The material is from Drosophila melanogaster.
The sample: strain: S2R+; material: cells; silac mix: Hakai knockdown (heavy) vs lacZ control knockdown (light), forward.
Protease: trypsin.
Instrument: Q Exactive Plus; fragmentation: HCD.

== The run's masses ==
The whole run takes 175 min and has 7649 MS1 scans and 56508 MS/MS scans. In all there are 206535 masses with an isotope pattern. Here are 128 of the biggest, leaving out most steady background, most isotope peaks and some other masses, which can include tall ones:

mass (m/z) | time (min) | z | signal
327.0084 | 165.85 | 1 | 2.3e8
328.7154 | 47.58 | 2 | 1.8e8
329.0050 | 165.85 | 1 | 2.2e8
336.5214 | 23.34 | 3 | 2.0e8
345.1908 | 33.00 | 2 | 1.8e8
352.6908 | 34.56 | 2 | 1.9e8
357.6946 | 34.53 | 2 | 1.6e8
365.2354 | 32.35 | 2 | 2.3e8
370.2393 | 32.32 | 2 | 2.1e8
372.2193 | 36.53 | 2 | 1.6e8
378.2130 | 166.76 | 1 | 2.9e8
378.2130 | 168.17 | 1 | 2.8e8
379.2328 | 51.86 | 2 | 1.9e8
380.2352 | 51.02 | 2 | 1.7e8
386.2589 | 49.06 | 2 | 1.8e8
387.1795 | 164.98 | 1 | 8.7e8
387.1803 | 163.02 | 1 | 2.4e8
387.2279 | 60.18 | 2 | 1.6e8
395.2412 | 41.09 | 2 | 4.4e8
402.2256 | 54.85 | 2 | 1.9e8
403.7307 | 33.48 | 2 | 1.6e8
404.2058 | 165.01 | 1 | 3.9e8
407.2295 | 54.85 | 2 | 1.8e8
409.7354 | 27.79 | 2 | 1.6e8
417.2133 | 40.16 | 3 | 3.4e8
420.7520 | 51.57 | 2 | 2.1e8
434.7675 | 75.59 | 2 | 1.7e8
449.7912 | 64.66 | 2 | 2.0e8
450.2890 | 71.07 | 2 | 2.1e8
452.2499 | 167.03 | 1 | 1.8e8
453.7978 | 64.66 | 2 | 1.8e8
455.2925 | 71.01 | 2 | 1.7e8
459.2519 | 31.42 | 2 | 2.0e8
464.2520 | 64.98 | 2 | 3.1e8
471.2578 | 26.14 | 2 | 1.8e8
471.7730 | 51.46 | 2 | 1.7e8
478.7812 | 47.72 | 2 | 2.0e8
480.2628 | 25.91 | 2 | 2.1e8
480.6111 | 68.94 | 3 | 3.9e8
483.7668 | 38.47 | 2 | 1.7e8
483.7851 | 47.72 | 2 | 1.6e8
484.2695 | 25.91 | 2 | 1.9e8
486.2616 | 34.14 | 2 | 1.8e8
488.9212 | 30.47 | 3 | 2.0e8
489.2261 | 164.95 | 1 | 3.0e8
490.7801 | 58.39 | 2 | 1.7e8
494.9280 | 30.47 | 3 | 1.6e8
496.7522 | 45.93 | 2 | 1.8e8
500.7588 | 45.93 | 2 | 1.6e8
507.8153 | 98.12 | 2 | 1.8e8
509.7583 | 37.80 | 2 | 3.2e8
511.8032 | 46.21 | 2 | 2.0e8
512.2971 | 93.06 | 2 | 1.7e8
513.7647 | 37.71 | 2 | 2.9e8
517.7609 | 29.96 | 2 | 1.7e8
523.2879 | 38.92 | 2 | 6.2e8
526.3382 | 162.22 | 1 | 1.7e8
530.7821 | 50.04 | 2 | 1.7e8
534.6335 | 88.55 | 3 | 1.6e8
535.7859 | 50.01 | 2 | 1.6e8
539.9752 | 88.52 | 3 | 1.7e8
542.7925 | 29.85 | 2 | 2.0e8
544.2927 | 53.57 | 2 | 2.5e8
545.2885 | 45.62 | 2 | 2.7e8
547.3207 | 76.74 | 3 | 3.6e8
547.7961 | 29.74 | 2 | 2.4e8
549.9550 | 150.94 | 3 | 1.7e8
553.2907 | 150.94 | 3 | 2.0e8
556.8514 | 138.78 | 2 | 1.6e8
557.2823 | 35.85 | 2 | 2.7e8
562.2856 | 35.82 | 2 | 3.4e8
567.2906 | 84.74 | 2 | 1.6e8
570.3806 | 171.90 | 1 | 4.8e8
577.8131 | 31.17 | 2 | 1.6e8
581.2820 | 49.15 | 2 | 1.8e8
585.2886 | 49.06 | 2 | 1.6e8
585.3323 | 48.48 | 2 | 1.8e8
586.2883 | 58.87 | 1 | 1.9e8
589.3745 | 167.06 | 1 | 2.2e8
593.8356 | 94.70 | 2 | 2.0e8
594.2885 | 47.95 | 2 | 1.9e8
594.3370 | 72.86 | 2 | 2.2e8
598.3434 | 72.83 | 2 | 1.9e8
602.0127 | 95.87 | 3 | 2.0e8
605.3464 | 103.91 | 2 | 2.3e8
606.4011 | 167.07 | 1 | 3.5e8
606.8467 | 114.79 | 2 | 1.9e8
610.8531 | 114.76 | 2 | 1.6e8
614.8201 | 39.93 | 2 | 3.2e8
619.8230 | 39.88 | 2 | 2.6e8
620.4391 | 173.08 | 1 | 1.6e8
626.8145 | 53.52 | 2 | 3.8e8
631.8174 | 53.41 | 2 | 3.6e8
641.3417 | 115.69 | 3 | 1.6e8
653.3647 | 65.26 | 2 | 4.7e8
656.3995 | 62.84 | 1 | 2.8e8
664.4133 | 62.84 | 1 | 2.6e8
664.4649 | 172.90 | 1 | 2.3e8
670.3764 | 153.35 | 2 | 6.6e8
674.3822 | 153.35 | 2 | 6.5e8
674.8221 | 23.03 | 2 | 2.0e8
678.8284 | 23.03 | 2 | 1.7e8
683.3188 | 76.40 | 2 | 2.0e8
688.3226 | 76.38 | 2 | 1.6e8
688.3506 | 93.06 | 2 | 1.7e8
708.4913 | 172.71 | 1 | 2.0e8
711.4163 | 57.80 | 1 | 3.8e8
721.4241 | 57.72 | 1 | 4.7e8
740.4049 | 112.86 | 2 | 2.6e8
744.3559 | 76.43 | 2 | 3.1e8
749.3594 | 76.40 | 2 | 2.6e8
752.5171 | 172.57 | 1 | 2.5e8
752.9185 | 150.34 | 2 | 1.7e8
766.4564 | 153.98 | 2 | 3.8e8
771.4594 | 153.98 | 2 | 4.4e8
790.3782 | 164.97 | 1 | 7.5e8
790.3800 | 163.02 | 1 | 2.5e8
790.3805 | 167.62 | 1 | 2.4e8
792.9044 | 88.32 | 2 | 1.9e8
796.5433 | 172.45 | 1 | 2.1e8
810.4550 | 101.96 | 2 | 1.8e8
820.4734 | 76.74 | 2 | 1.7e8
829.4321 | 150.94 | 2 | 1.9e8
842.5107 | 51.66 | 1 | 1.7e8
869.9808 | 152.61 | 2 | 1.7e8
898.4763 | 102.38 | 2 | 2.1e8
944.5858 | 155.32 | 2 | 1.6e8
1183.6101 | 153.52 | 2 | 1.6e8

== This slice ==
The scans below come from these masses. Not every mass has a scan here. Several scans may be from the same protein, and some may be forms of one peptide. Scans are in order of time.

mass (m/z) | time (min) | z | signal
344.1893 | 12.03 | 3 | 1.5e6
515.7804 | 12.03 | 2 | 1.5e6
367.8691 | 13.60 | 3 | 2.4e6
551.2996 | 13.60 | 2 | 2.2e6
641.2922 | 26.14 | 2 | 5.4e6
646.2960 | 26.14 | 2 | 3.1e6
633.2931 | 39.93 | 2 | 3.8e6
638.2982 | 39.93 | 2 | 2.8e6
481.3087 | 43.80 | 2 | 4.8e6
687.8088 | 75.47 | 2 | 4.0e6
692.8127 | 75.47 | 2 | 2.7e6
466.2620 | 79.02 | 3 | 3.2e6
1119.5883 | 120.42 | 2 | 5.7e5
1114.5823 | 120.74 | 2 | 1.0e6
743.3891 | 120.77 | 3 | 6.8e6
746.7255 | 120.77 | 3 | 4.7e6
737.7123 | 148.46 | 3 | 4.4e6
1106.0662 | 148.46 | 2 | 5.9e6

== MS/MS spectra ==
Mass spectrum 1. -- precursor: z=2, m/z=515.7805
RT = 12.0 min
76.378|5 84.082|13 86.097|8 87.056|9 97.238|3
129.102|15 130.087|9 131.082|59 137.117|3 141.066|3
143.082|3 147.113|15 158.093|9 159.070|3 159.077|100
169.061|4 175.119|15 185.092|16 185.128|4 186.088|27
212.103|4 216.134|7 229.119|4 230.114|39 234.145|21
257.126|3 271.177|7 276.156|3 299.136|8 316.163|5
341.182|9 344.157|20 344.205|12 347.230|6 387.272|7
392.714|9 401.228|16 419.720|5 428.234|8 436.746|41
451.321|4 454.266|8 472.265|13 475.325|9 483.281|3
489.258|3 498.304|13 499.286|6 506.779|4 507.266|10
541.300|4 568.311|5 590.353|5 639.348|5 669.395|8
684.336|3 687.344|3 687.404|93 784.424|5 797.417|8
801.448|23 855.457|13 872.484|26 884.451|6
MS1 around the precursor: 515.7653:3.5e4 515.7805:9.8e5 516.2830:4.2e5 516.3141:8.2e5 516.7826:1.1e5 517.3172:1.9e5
What it could be:
1. SAANPDKISK, probability 0.99
Source protein: Succinate dehydrogenase [ubiquinone] flavoprotein subunit, mitochondrial (SdhA, Q94523)
Fragment annotation: y1 +K = 147.113, y2 +S = 234.145, y3 +I = 347.230, y4 +K = 475.325, y5 +D = 590.353, y6 +P = 687.404, y6^2 = 344.205, y7 +N = 801.448, y7^2 = 401.228, y8 +A = 872.484, y8^2 = 436.746, y9^2 +A = 472.265, b2 +SA = 159.077, b3 +A = 230.114, b4 +N = 344.157, b7 +PDK = 684.336, b8 +I = 797.417, b9 +S = 884.451, y1-H2O = 129.102, y1-NH3 = 130.087, y2-H2O = 216.134, y6-H2O = 669.395, y7-NH3 = 784.424, y7-NH3^2 = 392.714, y8-NH3 = 855.457, y8-NH3^2 = 428.234, b2-H2O = 141.066, b3-H2O = 212.103, a2 = 131.082, a4 = 316.163, prec-H2O^2 = 506.779, prec-NH3^2 = 507.266, internal AA = 143.082, internal AN-CO = 158.093, internal AN = 186.088, internal AAN = 257.126, internal PDK = 341.182, internal PDKI = 454.266, internal PDKIS = 541.300, immonium K-NH3 = 84.082, immonium L/I = 86.097, immonium N = 87.056

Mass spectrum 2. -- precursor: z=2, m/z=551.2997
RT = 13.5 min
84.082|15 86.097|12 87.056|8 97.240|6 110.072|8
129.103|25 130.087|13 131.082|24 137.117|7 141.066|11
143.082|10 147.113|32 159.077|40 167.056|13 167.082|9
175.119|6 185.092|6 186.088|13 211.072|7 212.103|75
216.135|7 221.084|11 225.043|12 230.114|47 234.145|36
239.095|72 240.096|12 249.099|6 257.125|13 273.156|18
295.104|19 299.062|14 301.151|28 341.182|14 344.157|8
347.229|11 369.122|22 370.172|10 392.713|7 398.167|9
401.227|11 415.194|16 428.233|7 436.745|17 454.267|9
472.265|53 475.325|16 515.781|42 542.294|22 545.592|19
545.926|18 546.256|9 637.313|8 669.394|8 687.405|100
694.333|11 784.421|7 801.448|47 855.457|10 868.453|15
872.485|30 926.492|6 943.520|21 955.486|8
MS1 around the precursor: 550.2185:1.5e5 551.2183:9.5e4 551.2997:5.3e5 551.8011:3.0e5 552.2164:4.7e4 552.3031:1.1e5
Against scan 1, the neutral mass is about 71.04 Da heavier. The peaks in common include that scan's y3, y4, y6, y7, y7^2, y8, y8^2 and y9^2. Moved by the same mass: that scan's b2 to 230.114 (b3 here), b3 to 301.151 (b4 here), b4 to 415.194 (b5 here), b8 to 868.453 (b9 here), b9 to 955.486 (b10 here).
What it could be:
1. ASAANPDKISK, probability 0.99
Source protein: Succinate dehydrogenase [ubiquinone] flavoprotein subunit, mitochondrial (SdhA, Q94523)
Fragment annotation: y1 +K = 147.113, y2 +S = 234.145, y3 +I = 347.229, y4 +K = 475.325, y6 +PD = 687.405, y7 +N = 801.448, y7^2 = 401.227, y8 +A = 872.485, y8^2 = 436.745, y9 +A = 943.520, y9^2 = 472.265, y10^2 +S = 515.781, b2 +AS = 159.077, b3 +A = 230.114, b4 +A = 301.151, b5 +N = 415.194, b9 = 868.453, b10 +S = 955.486, y1-H2O = 129.103, y1-NH3 = 130.087, y2-H2O = 216.135, y6-H2O = 669.394, y7-NH3 = 784.421, y7-NH3^2 = 392.713, y8-NH3 = 855.457, y8-NH3^2 = 428.233, y9-NH3 = 926.492, b2-H2O = 141.066, b3-H2O = 212.103, b5-NH3 = 398.167, a2 = 131.082, a4 = 273.156, prec-H2O^2 = 542.294, internal AA = 143.082, internal AN = 186.088, internal AAN = 257.125, internal PDK = 341.182, internal SAAN = 344.157, internal PDKI = 454.267, immonium K-NH3 = 84.082, immonium L/I = 86.097, immonium N = 87.056

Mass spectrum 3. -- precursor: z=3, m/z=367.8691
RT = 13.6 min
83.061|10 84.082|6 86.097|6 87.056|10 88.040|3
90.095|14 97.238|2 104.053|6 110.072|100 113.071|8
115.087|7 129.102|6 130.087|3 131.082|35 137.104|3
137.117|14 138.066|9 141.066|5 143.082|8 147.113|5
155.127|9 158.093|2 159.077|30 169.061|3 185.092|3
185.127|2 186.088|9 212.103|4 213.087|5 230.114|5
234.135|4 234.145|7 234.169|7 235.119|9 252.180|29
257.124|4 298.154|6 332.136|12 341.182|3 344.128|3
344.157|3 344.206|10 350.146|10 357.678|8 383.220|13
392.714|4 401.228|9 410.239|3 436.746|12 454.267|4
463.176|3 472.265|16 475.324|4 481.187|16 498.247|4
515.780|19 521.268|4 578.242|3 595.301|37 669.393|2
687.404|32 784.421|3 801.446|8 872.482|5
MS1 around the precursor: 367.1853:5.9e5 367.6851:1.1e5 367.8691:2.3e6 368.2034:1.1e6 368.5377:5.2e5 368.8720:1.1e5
The same neutral mass as scan 2, at another charge and at about the same time. Shared peaks include that scan's y4, y6, y7, y7^2, y8, y8^2, y9^2 and y10^2.
What it could be:
1. ASAANPDKISK, probability 0.99
Source protein: Succinate dehydrogenase [ubiquinone] flavoprotein subunit, mitochondrial (SdhA, Q94523)
Fragment annotation: y1 +K = 147.113, y2 +S = 234.145, y4 +KI = 475.324, y6 +PD = 687.404, y6^2 = 344.206, y7 +N = 801.446, y7^2 = 401.228, y8 +A = 872.482, y8^2 = 436.746, y9^2 +A = 472.265, y10^2 +S = 515.780, b2 +AS = 159.077, b3 +A = 230.114, y1-H2O = 129.102, y1-NH3 = 130.087, y6-H2O = 669.393, y7-NH3 = 784.421, y7-NH3^2 = 392.714, b2-H2O = 141.066, b3-H2O = 212.103, a2 = 131.082, internal AAN = 257.124, internal PDK = 341.182, internal SAAN = 344.157, internal PDKI = 454.267, immonium K-NH3 = 84.082, immonium L/I = 86.097, immonium N = 87.056, immonium D = 88.040

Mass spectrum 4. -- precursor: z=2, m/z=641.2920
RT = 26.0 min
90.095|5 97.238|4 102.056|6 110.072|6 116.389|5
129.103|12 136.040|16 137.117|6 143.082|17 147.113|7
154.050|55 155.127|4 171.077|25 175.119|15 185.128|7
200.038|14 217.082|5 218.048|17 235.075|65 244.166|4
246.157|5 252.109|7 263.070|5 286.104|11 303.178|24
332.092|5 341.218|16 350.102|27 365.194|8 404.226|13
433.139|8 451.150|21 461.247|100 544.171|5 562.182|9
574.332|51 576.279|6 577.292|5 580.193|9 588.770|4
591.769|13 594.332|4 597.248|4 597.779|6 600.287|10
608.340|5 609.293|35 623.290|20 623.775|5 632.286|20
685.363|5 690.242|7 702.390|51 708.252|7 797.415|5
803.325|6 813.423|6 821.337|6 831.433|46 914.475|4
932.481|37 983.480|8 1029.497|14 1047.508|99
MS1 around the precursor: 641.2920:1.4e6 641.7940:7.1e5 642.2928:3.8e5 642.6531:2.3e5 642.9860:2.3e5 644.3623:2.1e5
What it could be:
1. SM(ox)DTEQLGTGAR, probability 0.99
Source protein: Uncharacterized protein, isoform B (Dmel\CG7737, A0A0B4LET0)
Fragment annotation: y1 +R = 175.119, y2 +A = 246.157, y3 +G = 303.178, y4 +T = 404.226, y5 +G = 461.247, y6 +L = 574.332, y7 +Q = 702.390, y8 +E = 831.433, y9 +T = 932.481, y10 +D = 1047.508, y11^2 +M(ox) = 597.779, b2 +SM(ox) = 235.075, b3 +D = 350.102, b4 +T = 451.150, b5 +E = 580.193, b6 +Q = 708.252, b7 +L = 821.337, y7-NH3 = 685.363, y8-H2O = 813.423, y9-H2O = 914.475, y10-H2O = 1029.497, y11-H2O^2 = 588.770, b2-CH4SO = 171.077, b3-CH4SO = 286.104, b3-H2O = 332.092, b4-H2O = 433.139, b5-H2O = 562.182, b6-H2O = 690.242, b7-H2O = 803.325, prec-CH4SO^2 = 609.293, prec-H2O^2 = 632.286, internal DT = 217.082, internal M(ox)D = 263.070, immonium E = 102.056

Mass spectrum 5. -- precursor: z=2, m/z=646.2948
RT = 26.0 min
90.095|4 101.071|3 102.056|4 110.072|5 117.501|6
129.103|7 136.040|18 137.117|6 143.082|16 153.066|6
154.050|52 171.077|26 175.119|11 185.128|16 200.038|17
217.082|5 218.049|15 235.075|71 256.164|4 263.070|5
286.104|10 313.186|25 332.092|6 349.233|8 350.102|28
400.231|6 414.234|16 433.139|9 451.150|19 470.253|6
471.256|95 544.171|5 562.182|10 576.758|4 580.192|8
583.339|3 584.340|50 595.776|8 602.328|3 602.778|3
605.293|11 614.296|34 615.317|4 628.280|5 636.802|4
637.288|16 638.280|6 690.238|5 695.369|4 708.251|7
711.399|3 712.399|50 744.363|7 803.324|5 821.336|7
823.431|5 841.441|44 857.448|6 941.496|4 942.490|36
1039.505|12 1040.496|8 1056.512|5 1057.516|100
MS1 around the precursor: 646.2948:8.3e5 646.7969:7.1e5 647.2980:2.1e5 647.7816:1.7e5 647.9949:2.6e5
Against scan 4, the neutral mass is about 10.01 Da heavier. The peaks in common include that scan's b2, b3, b4, b5, b6 and b7. Shifted by that mass: scan 4's y1 to 185.128, y2 to 256.164, y3 to 313.186, y4 to 414.234, y5 to 471.256.
What it could be:
1. SM(ox)DTEQLGTGAR(+10), probability 0.99
Source protein: Uncharacterized protein, isoform B (Dmel\CG7737, A0A0B4LET0)
Fragment annotation: y1 +R(+10) = 185.128, y2 +A = 256.164, y3 +G = 313.186, y4 +T = 414.234, y5 +G = 471.256, y6 +L = 584.340, y7 +Q = 712.399, y8 +E = 841.441, y9 +T = 942.490, y10 +D = 1057.516, y11^2 +M(ox) = 602.778, b2 +SM(ox) = 235.075, b3 +D = 350.102, b4 +T = 451.150, b5 +E = 580.192, b6 +Q = 708.251, b7 +L = 821.336, y7-NH3 = 695.369, y8-H2O = 823.431, y10-H2O = 1039.505, y10-NH3 = 1040.496, b2-CH4SO = 171.077, b3-CH4SO = 286.104, b3-H2O = 332.092, b4-H2O = 433.139, b5-H2O = 562.182, b6-H2O = 690.238, b7-H2O = 803.324, prec-CH4SO^2 = 614.296, prec-H2O^2 = 637.288, internal DT = 217.082, internal M(ox)D = 263.070, immonium Q = 101.071, immonium E = 102.056

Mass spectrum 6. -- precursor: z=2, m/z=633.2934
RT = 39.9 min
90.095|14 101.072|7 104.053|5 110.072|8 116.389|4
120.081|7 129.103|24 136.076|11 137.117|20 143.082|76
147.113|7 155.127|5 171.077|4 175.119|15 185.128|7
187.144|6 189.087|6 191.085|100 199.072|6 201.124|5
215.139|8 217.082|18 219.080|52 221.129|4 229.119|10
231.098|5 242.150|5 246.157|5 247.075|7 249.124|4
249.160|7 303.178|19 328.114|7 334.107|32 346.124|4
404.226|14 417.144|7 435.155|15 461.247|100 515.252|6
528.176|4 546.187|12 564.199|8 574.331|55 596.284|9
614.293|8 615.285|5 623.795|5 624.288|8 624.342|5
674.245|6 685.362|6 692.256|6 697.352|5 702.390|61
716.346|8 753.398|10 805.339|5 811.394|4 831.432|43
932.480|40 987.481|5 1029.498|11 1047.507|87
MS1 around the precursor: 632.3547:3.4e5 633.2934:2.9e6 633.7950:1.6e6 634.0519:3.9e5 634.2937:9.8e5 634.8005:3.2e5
Relative to scan 4, the neutral mass is about 16.00 Da lighter. Recurring here: scan 4's y3, y4, y5, y6, y7, y8, y9 and y10. Shifted by that mass: scan 4's b2 to 219.080, b3 to 334.107, b4 to 435.155, b5 to 564.199, b6 to 692.256.
What it could be:
1. SMDTEQLGTGAR, probability 0.99
Source protein: Uncharacterized protein, isoform B (Dmel\CG7737, A0A0B4LET0)
Fragment annotation: y1 +R = 175.119, y2 +A = 246.157, y3 +G = 303.178, y4 +T = 404.226, y5 +G = 461.247, y6 +L = 574.331, y7 +Q = 702.390, y8 +E = 831.432, y9 +T = 932.480, y10 +D = 1047.507, b2 +SM = 219.080, b3 +D = 334.107, b4 +T = 435.155, b5 +E = 564.199, b6 +Q = 692.256, b7 +L = 805.339, y7-NH3 = 685.362, y10-H2O = 1029.498, y10-H2O^2 = 515.252, b4-H2O = 417.144, b5-H2O = 546.187, b6-H2O = 674.245, a2 = 191.085, prec-H2O^2 = 624.288, internal DT-CO = 189.087, internal DT-H2O = 199.072, internal DT = 217.082, internal TE = 231.098, internal QL = 242.150, internal MD = 247.075, internal DTE-H2O = 328.114, internal DTE = 346.124, immonium Q = 101.072, immonium M = 104.053

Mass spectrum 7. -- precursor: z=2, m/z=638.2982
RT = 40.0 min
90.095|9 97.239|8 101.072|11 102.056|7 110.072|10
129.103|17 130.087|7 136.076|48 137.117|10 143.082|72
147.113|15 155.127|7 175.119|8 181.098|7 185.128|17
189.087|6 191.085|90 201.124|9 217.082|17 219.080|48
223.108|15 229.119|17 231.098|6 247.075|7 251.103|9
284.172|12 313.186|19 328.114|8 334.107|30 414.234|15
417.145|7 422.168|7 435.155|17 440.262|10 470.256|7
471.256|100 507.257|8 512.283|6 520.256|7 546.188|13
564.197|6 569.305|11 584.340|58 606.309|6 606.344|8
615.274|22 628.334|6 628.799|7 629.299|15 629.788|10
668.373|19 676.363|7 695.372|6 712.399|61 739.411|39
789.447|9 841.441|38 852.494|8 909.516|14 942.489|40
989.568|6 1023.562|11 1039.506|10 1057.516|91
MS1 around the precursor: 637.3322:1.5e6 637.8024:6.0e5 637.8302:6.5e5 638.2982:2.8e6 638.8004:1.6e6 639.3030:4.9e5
Against scan 6, the neutral mass is about 10.01 Da heavier. The peaks in common include that scan's b2, b3, b4 and b5. Shifted by that mass: that scan's y1 to 185.128, y3 to 313.186, y4 to 414.234, y5 to 471.256, y6 to 584.340.
What it could be:
1. SMDTEQLGTGAR(+10), probability 0.99
Source protein: Uncharacterized protein, isoform B (Dmel\CG7737, A0A0B4LET0)
Fragment annotation: y1 +R(+10) = 185.128, y3 +GA = 313.186, y4 +T = 414.234, y5 +G = 471.256, y6 +L = 584.340, y7 +Q = 712.399, y8 +E = 841.441, y9 +T = 942.489, y10 +D = 1057.516, b2 +SM = 219.080, b3 +D = 334.107, b4 +T = 435.155, b5 +E = 564.197, y7-NH3 = 695.372, y10-H2O = 1039.506, y10-H2O^2 = 520.256, b4-H2O = 417.145, b5-H2O = 546.188, a2 = 191.085, prec-H2O^2 = 629.299, prec-NH3^2 = 629.788, internal DT-CO = 189.087, internal DT = 217.082, internal TE = 231.098, internal MD = 247.075, immonium Q = 101.072, immonium E = 102.056

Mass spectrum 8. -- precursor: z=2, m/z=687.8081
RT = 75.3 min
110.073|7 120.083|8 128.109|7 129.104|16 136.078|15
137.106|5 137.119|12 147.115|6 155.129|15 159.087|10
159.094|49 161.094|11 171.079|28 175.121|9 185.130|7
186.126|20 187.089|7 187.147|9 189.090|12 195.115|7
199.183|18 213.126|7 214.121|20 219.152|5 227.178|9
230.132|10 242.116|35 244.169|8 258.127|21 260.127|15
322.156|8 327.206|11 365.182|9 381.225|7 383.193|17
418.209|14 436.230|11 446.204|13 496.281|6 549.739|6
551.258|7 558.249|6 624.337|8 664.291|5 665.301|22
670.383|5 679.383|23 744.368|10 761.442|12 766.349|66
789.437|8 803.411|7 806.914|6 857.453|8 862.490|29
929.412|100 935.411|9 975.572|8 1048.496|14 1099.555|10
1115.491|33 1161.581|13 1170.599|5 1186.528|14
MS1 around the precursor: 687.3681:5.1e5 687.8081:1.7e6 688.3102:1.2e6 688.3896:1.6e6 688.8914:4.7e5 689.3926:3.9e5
What it could be:
1. TSAWYTNDNFR, probability 0.99
Source protein: Uncharacterized protein, isoform B (Dmel\CG7737, A0A0B4LET0)
Fragment annotation: y1 +R = 175.121, y3 +NF = 436.230, y4 +D = 551.258, y5 +N = 665.301, y6 +T = 766.349, y7 +Y = 929.412, y8 +W = 1115.491, y8^2 = 558.249, y9 +A = 1186.528, b2 +TS = 189.090, b3 +A = 260.127, b4 +W = 446.204, y8-NH3^2 = 549.739, b2-H2O = 171.079, b3-H2O = 242.116, a2 = 161.094, a4 = 418.209, immonium F = 120.083, immonium Y = 136.078, immonium W = 159.094

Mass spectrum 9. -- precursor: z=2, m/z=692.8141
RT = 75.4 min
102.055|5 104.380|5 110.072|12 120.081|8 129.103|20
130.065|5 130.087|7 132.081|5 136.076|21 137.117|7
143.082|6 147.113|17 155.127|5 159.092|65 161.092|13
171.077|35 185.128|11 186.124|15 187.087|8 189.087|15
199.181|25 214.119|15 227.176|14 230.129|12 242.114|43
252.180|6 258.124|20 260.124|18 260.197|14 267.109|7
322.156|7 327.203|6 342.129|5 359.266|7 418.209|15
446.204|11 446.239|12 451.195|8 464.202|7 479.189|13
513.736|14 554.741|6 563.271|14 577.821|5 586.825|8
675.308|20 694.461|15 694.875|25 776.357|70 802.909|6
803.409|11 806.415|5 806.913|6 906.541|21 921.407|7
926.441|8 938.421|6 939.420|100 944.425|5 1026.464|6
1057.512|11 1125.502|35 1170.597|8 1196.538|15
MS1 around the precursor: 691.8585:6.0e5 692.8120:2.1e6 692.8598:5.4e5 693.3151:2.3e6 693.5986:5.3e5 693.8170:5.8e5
Compared with scan 8, this peptide measures about 10.01 Da heavier. The peaks in common include scan 8's b2, b3 and b4. Moved by the same mass: scan 8's y1 to 185.128, y3 to 446.239, y5 to 675.308, y6 to 776.357, y7 to 939.420.
What it could be:
1. TSAWYTNDNFR(+10), probability 0.99
Source protein: Uncharacterized protein, isoform B (Dmel\CG7737, A0A0B4LET0)
Fragment annotation: y1 +R(+10) = 185.128, y3 +NF = 446.239, y5 +ND = 675.308, y6 +T = 776.357, y7 +Y = 939.420, y8 +W = 1125.502, y9 +A = 1196.538, b2 +TS = 189.087, b3 +A = 260.124, b4 +W = 446.204, y7-H2O = 921.407, y8-NH3^2 = 554.741, b2-H2O = 171.077, b3-H2O = 242.114, a2 = 161.092, a4 = 418.209, internal AW-CO = 230.129, internal AW = 258.124, internal WYT = 451.195, immonium F = 120.081, immonium Y = 136.076, immonium W = 159.092

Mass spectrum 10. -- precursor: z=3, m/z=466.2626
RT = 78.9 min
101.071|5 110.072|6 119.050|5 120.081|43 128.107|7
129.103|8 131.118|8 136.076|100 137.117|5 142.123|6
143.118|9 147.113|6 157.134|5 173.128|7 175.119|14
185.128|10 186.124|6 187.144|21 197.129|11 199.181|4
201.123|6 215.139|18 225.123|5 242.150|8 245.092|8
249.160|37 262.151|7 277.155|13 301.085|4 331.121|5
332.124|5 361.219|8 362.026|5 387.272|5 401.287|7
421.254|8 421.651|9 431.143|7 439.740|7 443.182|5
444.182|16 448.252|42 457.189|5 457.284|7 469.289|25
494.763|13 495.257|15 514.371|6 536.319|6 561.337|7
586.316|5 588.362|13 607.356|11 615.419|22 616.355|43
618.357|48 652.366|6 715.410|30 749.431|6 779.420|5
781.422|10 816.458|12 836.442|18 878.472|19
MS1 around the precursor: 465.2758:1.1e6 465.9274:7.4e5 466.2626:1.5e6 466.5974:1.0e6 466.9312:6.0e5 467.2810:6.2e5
What it could be:
1. RLAQFYGISVSR, probability 0.99
Source protein: Uncharacterized protein, isoform B (Dmel\CG7737, A0A0B4LET0)
Fragment annotation: y1 +R = 175.119, y2 +S = 262.151, y3 +V = 361.219, y4 +S = 448.252, y5 +I = 561.337, y6 +G = 618.357, y7 +Y = 781.422, b4 = 469.289, b5 +F = 616.355, b6 +Y = 779.420, b7 +G = 836.442, a5 = 588.362, internal LA-CO = 157.134, internal IS-CO = 173.128, internal LA = 185.128, internal IS = 201.123, immonium Q = 101.071, immonium F = 120.081, immonium Y = 136.076

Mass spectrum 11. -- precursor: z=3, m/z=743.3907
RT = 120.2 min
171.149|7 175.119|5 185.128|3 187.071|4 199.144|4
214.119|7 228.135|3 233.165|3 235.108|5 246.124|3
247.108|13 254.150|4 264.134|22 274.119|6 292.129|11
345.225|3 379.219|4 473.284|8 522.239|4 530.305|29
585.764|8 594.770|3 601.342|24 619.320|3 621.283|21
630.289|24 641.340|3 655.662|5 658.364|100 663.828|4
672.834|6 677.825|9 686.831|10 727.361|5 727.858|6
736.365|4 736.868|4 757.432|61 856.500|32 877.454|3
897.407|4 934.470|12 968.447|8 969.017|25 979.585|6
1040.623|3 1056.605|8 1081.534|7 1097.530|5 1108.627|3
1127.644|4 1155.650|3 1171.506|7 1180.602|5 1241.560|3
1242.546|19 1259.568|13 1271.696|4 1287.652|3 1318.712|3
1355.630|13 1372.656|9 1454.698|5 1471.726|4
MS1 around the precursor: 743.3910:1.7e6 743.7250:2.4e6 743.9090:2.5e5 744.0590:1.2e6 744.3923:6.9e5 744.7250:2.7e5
What it could be:
1. QYPVVDHAYDAIVVGAGGAGLR, probability 0.99
Source protein: Succinate dehydrogenase [ubiquinone] flavoprotein subunit, mitochondrial (SdhA, Q94523)
Fragment annotation: y1 +R = 175.119, y3 +GL = 345.225, y5 +GA = 473.284, y6 +G = 530.305, y7 +A = 601.342, y8 +G = 658.364, y9 +V = 757.432, y9^2 = 379.219, y10 +V = 856.500, y12 +AI = 1040.623, y13 +D = 1155.650, y14 +Y = 1318.712, y20^2 = 969.017, b2 +QY = 292.129, b10^2 = 594.770, b11 +A = 1259.568, b11^2 = 630.289, b12 +I = 1372.656, b12^2 = 686.831, b13 +V = 1471.726, b13^2 = 736.365, y8-NH3 = 641.340, b2-H2O = 274.119, b10-NH3 = 1171.506, b10-H2O^2 = 585.764, b11-H2O = 1241.560, b11-NH3 = 1242.546, b11-H2O^2 = 621.283, b12-NH3 = 1355.630, b12-H2O^2 = 677.825, b13-NH3 = 1454.698, b13-H2O^2 = 727.361, b13-NH3^2 = 727.858, a2 = 264.134, internal VV-CO = 171.149, internal AI = 185.128, internal DA = 187.071, internal VV = 199.144, internal VGA = 228.135, internal AY = 235.108, internal PVVDHA = 619.320, b13^2 13C = 736.868

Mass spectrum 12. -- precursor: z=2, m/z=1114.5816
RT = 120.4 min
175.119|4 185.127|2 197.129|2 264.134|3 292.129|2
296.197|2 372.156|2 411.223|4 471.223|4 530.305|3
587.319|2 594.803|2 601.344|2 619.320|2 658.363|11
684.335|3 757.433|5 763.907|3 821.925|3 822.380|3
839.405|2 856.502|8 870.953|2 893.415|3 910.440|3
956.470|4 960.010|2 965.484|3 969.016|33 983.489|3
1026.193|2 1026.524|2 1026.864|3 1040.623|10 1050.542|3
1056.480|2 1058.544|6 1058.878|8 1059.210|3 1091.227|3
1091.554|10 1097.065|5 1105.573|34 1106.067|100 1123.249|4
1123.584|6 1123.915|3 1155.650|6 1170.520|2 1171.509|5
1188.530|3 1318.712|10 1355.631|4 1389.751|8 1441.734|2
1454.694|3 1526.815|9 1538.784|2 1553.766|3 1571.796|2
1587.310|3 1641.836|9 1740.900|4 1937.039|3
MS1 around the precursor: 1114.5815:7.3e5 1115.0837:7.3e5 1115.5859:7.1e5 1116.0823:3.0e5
Same neutral mass as scan 11, at another charge and at about the same time. The peaks in common include scan 11's y7, y8, y9, y10, y12, y13, y14 and y20^2.
What it could be:
1. QYPVVDHAYDAIVVGAGGAGLR, probability 0.99
Source protein: Succinate dehydrogenase [ubiquinone] flavoprotein subunit, mitochondrial (SdhA, Q94523)
Fragment annotation: y1 +R = 175.119, y6 = 530.305, y7 +A = 601.344, y8 +G = 658.363, y9 +V = 757.433, y10 +V = 856.502, y12 +AI = 1040.623, y13 +D = 1155.650, y14 +Y = 1318.712, y15 +A = 1389.751, y16 +H = 1526.815, y16^2 = 763.907, y17 +D = 1641.836, y18 +V = 1740.900, y18^2 = 870.953, y20 +PV = 1937.039, y20^2 = 969.016, y21^2 +Y = 1050.542, b2 +QY = 292.129, b5 +PVV = 587.319, b7 +DH = 839.405, b8 +A = 910.440, b10 +YD = 1188.530, y20-H2O^2 = 960.010, b3-NH3 = 372.156, b4-NH3 = 471.223, b6-H2O = 684.335, b7-NH3 = 822.380, b8-NH3 = 893.415, b9-NH3 = 1056.480, b10-H2O = 1170.520, b10-NH3 = 1171.509, b12-NH3 = 1355.631, b13-NH3 = 1454.694, b14-NH3 = 1553.766, a2 = 264.134, prec-H2O^2 = 1105.573, prec-NH3^2 = 1106.067, internal AI = 185.127, internal PV = 197.129, internal PVV = 296.197, internal PVVD = 411.223, internal PVVDHA = 619.320

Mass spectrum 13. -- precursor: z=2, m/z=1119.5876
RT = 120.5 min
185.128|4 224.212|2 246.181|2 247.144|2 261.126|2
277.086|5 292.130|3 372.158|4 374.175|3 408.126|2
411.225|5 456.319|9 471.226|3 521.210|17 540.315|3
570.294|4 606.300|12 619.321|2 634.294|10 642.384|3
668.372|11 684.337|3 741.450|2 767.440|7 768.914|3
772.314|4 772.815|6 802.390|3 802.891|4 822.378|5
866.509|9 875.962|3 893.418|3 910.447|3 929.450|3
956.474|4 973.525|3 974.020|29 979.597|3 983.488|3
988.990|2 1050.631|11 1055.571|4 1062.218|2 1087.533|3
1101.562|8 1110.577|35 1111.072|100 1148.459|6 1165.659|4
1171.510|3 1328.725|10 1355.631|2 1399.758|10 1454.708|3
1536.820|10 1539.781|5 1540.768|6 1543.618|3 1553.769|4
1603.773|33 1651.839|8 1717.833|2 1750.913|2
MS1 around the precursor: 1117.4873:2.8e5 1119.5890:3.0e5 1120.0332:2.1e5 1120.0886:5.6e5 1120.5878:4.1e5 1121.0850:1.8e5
Compared with scan 11, this peptide measures about 10.01 Da heavier. Shared peaks include scan 11's b2. Shifted by that mass: that scan's y1 to 185.128, y6 to 540.315, y8 to 668.372, y9 to 767.440, y10 to 866.509.
What it could be:
1. QYPVVDHAYDAIVVGAGGAGLR(+10), probability 0.99
Source protein: Succinate dehydrogenase [ubiquinone] flavoprotein subunit, mitochondrial (SdhA, Q94523)
Fragment annotation: y1 +R(+10) = 185.128, y6 = 540.315, y8 +GA = 668.372, y9 +V = 767.440, y10 +V = 866.509, y11 +I = 979.597, y12 +A = 1050.631, y13 +D = 1165.659, y14 +Y = 1328.725, y15 +A = 1399.758, y16 +H = 1536.820, y16^2 = 768.914, y17 +D = 1651.839, y18 +V = 1750.913, y18^2 = 875.962, y20^2 +PV = 974.020, b2 +QY = 292.130, b8 = 910.447, b3-NH3 = 372.158, b4-NH3 = 471.226, b5-NH3 = 570.294, b6-H2O = 684.337, b7-NH3 = 822.378, b8-NH3 = 893.418, b10-NH3 = 1171.510, b12-NH3 = 1355.631, b13-NH3 = 1454.708, b14-NH3 = 1553.769, prec-H2O^2 = 1110.577, prec-NH3^2 = 1111.072, internal YP = 261.126, internal PVVD = 411.225, internal PVVDHA = 619.321

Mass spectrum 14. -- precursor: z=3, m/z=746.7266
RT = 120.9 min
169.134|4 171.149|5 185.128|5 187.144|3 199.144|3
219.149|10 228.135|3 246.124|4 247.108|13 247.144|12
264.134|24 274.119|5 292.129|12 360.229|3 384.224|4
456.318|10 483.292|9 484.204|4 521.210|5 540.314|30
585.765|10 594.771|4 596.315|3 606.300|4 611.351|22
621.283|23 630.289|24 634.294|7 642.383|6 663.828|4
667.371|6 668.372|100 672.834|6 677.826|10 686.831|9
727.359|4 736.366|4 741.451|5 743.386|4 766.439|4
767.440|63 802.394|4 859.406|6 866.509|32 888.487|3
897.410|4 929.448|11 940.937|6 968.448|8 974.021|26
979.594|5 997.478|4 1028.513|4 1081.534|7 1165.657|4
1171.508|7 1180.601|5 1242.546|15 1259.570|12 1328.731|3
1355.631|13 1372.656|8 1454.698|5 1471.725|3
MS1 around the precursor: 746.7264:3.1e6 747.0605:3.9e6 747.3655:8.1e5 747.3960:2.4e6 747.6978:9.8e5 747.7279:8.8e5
The same neutral mass as scan 13, in a different charge state and at about the same time. Shared peaks include that scan's y6, y8, y9, y10, y11, y13, y14 and y20^2.
What it could be:
1. QYPVVDHAYDAIVVGAGGAGLR(+10), probability 0.99
Source protein: Succinate dehydrogenase [ubiquinone] flavoprotein subunit, mitochondrial (SdhA, Q94523)
Fragment annotation: y1 +R(+10) = 185.128, y5 = 483.292, y6 +G = 540.314, y7 +A = 611.351, y8 +G = 668.372, y9 +V = 767.440, y9^2 = 384.224, y10 +V = 866.509, y11 +I = 979.594, y13 +DA = 1165.657, y14 +Y = 1328.731, y20^2 = 974.021, b2 +QY = 292.129, b10^2 = 594.771, b11 +A = 1259.570, b11^2 = 630.289, b12 +I = 1372.656, b12^2 = 686.831, b13 +V = 1471.725, b13^2 = 736.366, b2-H2O = 274.119, b10-NH3 = 1171.508, b10-H2O^2 = 585.765, b11-NH3 = 1242.546, b11-H2O^2 = 621.283, b12-NH3 = 1355.631, b12-H2O^2 = 677.826, b13-NH3 = 1454.698, b13-H2O^2 = 727.359, a2 = 264.134, internal VV-CO = 171.149, internal VV = 199.144, internal VGA = 228.135

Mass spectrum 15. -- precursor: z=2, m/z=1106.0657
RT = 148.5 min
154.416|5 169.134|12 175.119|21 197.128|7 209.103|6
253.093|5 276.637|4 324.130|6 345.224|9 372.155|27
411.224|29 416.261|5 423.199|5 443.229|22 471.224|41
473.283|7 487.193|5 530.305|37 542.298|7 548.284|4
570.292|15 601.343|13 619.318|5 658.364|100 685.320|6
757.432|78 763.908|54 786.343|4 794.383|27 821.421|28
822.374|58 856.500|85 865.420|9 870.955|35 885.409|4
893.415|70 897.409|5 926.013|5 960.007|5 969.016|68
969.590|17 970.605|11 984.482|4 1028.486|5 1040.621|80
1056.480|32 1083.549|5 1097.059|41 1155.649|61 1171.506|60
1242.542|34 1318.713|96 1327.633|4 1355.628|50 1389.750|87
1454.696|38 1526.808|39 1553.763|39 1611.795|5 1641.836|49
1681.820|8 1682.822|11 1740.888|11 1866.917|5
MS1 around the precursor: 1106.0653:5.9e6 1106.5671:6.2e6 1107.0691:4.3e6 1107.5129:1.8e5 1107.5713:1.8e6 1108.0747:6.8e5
Relative to scan 12, this peptide measures about 17.03 Da lighter. The peaks in common include that scan's y14, y15, y16, y16^2, y17, y18, y18^2 and y20^2. Shifted by that mass: scan 12's b5 to 570.292, b7 to 822.374, b8 to 893.415, b10 to 1171.506.
What it could be:
1. (pyro)-QYPVVDHAYDAIVVGAGGAGLR, probability 0.99
Source protein: Succinate dehydrogenase [ubiquinone] flavoprotein subunit, mitochondrial (SdhA, Q94523)
Fragment annotation: y1 +R = 175.119, y3 +GL = 345.224, y4 +A = 416.261, y5 +G = 473.283, y6 +G = 530.305, y7 +A = 601.343, y8 +G = 658.364, y9 +V = 757.432, y10 +V = 856.500, y11 +I = 969.590, y12 +A = 1040.621, y13 +D = 1155.649, y14 +Y = 1318.713, y15 +A = 1389.750, y16 +H = 1526.808, y16^2 = 763.908, y17 +D = 1641.836, y17^2 = 821.421, y18 +V = 1740.888, y18^2 = 870.955, y20^2 +PV = 969.016, b3 +(pyro)-QYP = 372.155, b4 +V = 471.224, b5 +V = 570.292, b6 +D = 685.320, b7 +H = 822.374, b8 +A = 893.415, b9 +Y = 1056.480, b10 +D = 1171.506, b11 +A = 1242.542, b12 +I = 1355.628, b13 +V = 1454.696, b14 +V = 1553.763, b16 +GA = 1681.820, b19 +GGA = 1866.917, y20-H2O^2 = 960.007, a4 = 443.229, a5 = 542.298, a7 = 794.383, a8 = 865.420, a9 = 1028.486, a12 = 1327.633, prec-H2O^2 = 1097.059, internal PV-CO = 169.134, internal PV = 197.128, internal HA = 209.103, internal DH = 253.093, internal DHA = 324.130, internal PVVD = 411.224, internal VDHA = 423.199, internal DHAY = 487.193, internal PVVDH = 548.284, internal PVVDHA = 619.318, b16 13C = 1682.822

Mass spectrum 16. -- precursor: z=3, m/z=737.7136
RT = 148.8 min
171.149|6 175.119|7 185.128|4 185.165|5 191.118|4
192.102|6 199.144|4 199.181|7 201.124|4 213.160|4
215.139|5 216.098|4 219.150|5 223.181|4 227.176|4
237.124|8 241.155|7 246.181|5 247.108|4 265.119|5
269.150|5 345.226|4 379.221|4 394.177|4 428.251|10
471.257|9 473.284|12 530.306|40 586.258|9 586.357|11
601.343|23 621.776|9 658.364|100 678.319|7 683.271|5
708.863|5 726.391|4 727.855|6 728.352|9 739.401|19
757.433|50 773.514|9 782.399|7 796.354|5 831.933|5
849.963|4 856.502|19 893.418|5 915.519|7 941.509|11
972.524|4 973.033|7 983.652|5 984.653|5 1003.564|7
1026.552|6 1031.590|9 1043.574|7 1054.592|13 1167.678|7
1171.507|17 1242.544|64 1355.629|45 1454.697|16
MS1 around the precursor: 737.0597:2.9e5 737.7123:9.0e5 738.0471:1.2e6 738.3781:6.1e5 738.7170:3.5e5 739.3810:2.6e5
The same neutral mass as scan 15, at another charge and at about the same time. Recurring here: that scan's y1, y3, y5, y6, y7, y8, y9 and y10.
What it could be:
1. (pyro)-QYPVVDHAYDAIVVGAGGAGLR, probability 0.99
Source protein: Succinate dehydrogenase [ubiquinone] flavoprotein subunit, mitochondrial (SdhA, Q94523)
Fragment annotation: y1 +R = 175.119, y3 +GL = 345.226, y5 +GA = 473.284, y6 +G = 530.306, y7 +A = 601.343, y8 +G = 658.364, y9 +V = 757.433, y9^2 = 379.221, y10 +V = 856.502, b8 = 893.418, b10 +YD = 1171.507, b10^2 = 586.258, b11 +A = 1242.544, b11^2 = 621.776, b12 +I = 1355.629, b12^2 = 678.319, b13 +V = 1454.697, b13^2 = 727.855, a2 = 247.108, internal VV-CO = 171.149, internal AI = 185.128, internal IV-CO = 185.165, internal VV = 199.144, internal IV = 213.160, b13^2 13C = 728.352

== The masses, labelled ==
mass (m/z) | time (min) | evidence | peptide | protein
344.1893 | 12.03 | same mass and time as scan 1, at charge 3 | SAANPDKISK | SdhA
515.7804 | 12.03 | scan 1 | SAANPDKISK | SdhA
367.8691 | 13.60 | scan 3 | ASAANPDKISK | SdhA
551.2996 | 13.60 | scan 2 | ASAANPDKISK | SdhA
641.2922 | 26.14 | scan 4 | SM(ox)DTEQLGTGAR | Uncharacterized protein, isoform B (A0A0B4LET0)
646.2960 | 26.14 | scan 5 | SM(ox)DTEQLGTGAR(+10) | Uncharacterized protein, isoform B (A0A0B4LET0)
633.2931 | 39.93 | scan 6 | SMDTEQLGTGAR | Uncharacterized protein, isoform B (A0A0B4LET0)
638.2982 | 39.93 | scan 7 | SMDTEQLGTGAR(+10) | Uncharacterized protein, isoform B (A0A0B4LET0)
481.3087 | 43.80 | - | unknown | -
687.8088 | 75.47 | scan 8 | TSAWYTNDNFR | Uncharacterized protein, isoform B (A0A0B4LET0)
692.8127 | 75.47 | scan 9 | TSAWYTNDNFR(+10) | Uncharacterized protein, isoform B (A0A0B4LET0)
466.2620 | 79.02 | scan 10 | RLAQFYGISVSR | Uncharacterized protein, isoform B (A0A0B4LET0)
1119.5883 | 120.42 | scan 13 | QYPVVDHAYDAIVVGAGGAGLR(+10) | SdhA
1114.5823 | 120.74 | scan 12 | QYPVVDHAYDAIVVGAGGAGLR | SdhA
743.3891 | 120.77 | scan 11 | QYPVVDHAYDAIVVGAGGAGLR | SdhA
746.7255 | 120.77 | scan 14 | QYPVVDHAYDAIVVGAGGAGLR(+10) | SdhA
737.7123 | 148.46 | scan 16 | (pyro)-QYPVVDHAYDAIVVGAGGAGLR | SdhA
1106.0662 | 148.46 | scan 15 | (pyro)-QYPVVDHAYDAIVVGAGGAGLR | SdhA

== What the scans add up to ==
- Scans 1, 2, 3, 11, 12, 13, 14, 15 and 16: 3 peptides of Succinate dehydrogenase [ubiquinone] flavoprotein subunit, mitochondrial (SdhA, Q94523). These scans cover residues 40-72 of its 661 residues.
- Scans 4, 5, 6, 7, 8, 9 and 10: 3 peptides of Uncharacterized protein, isoform B (Dmel\CG7737, A0A0B4LET0). These scans cover residues 435-445, 452-463 and 525-536 of its 543 residues.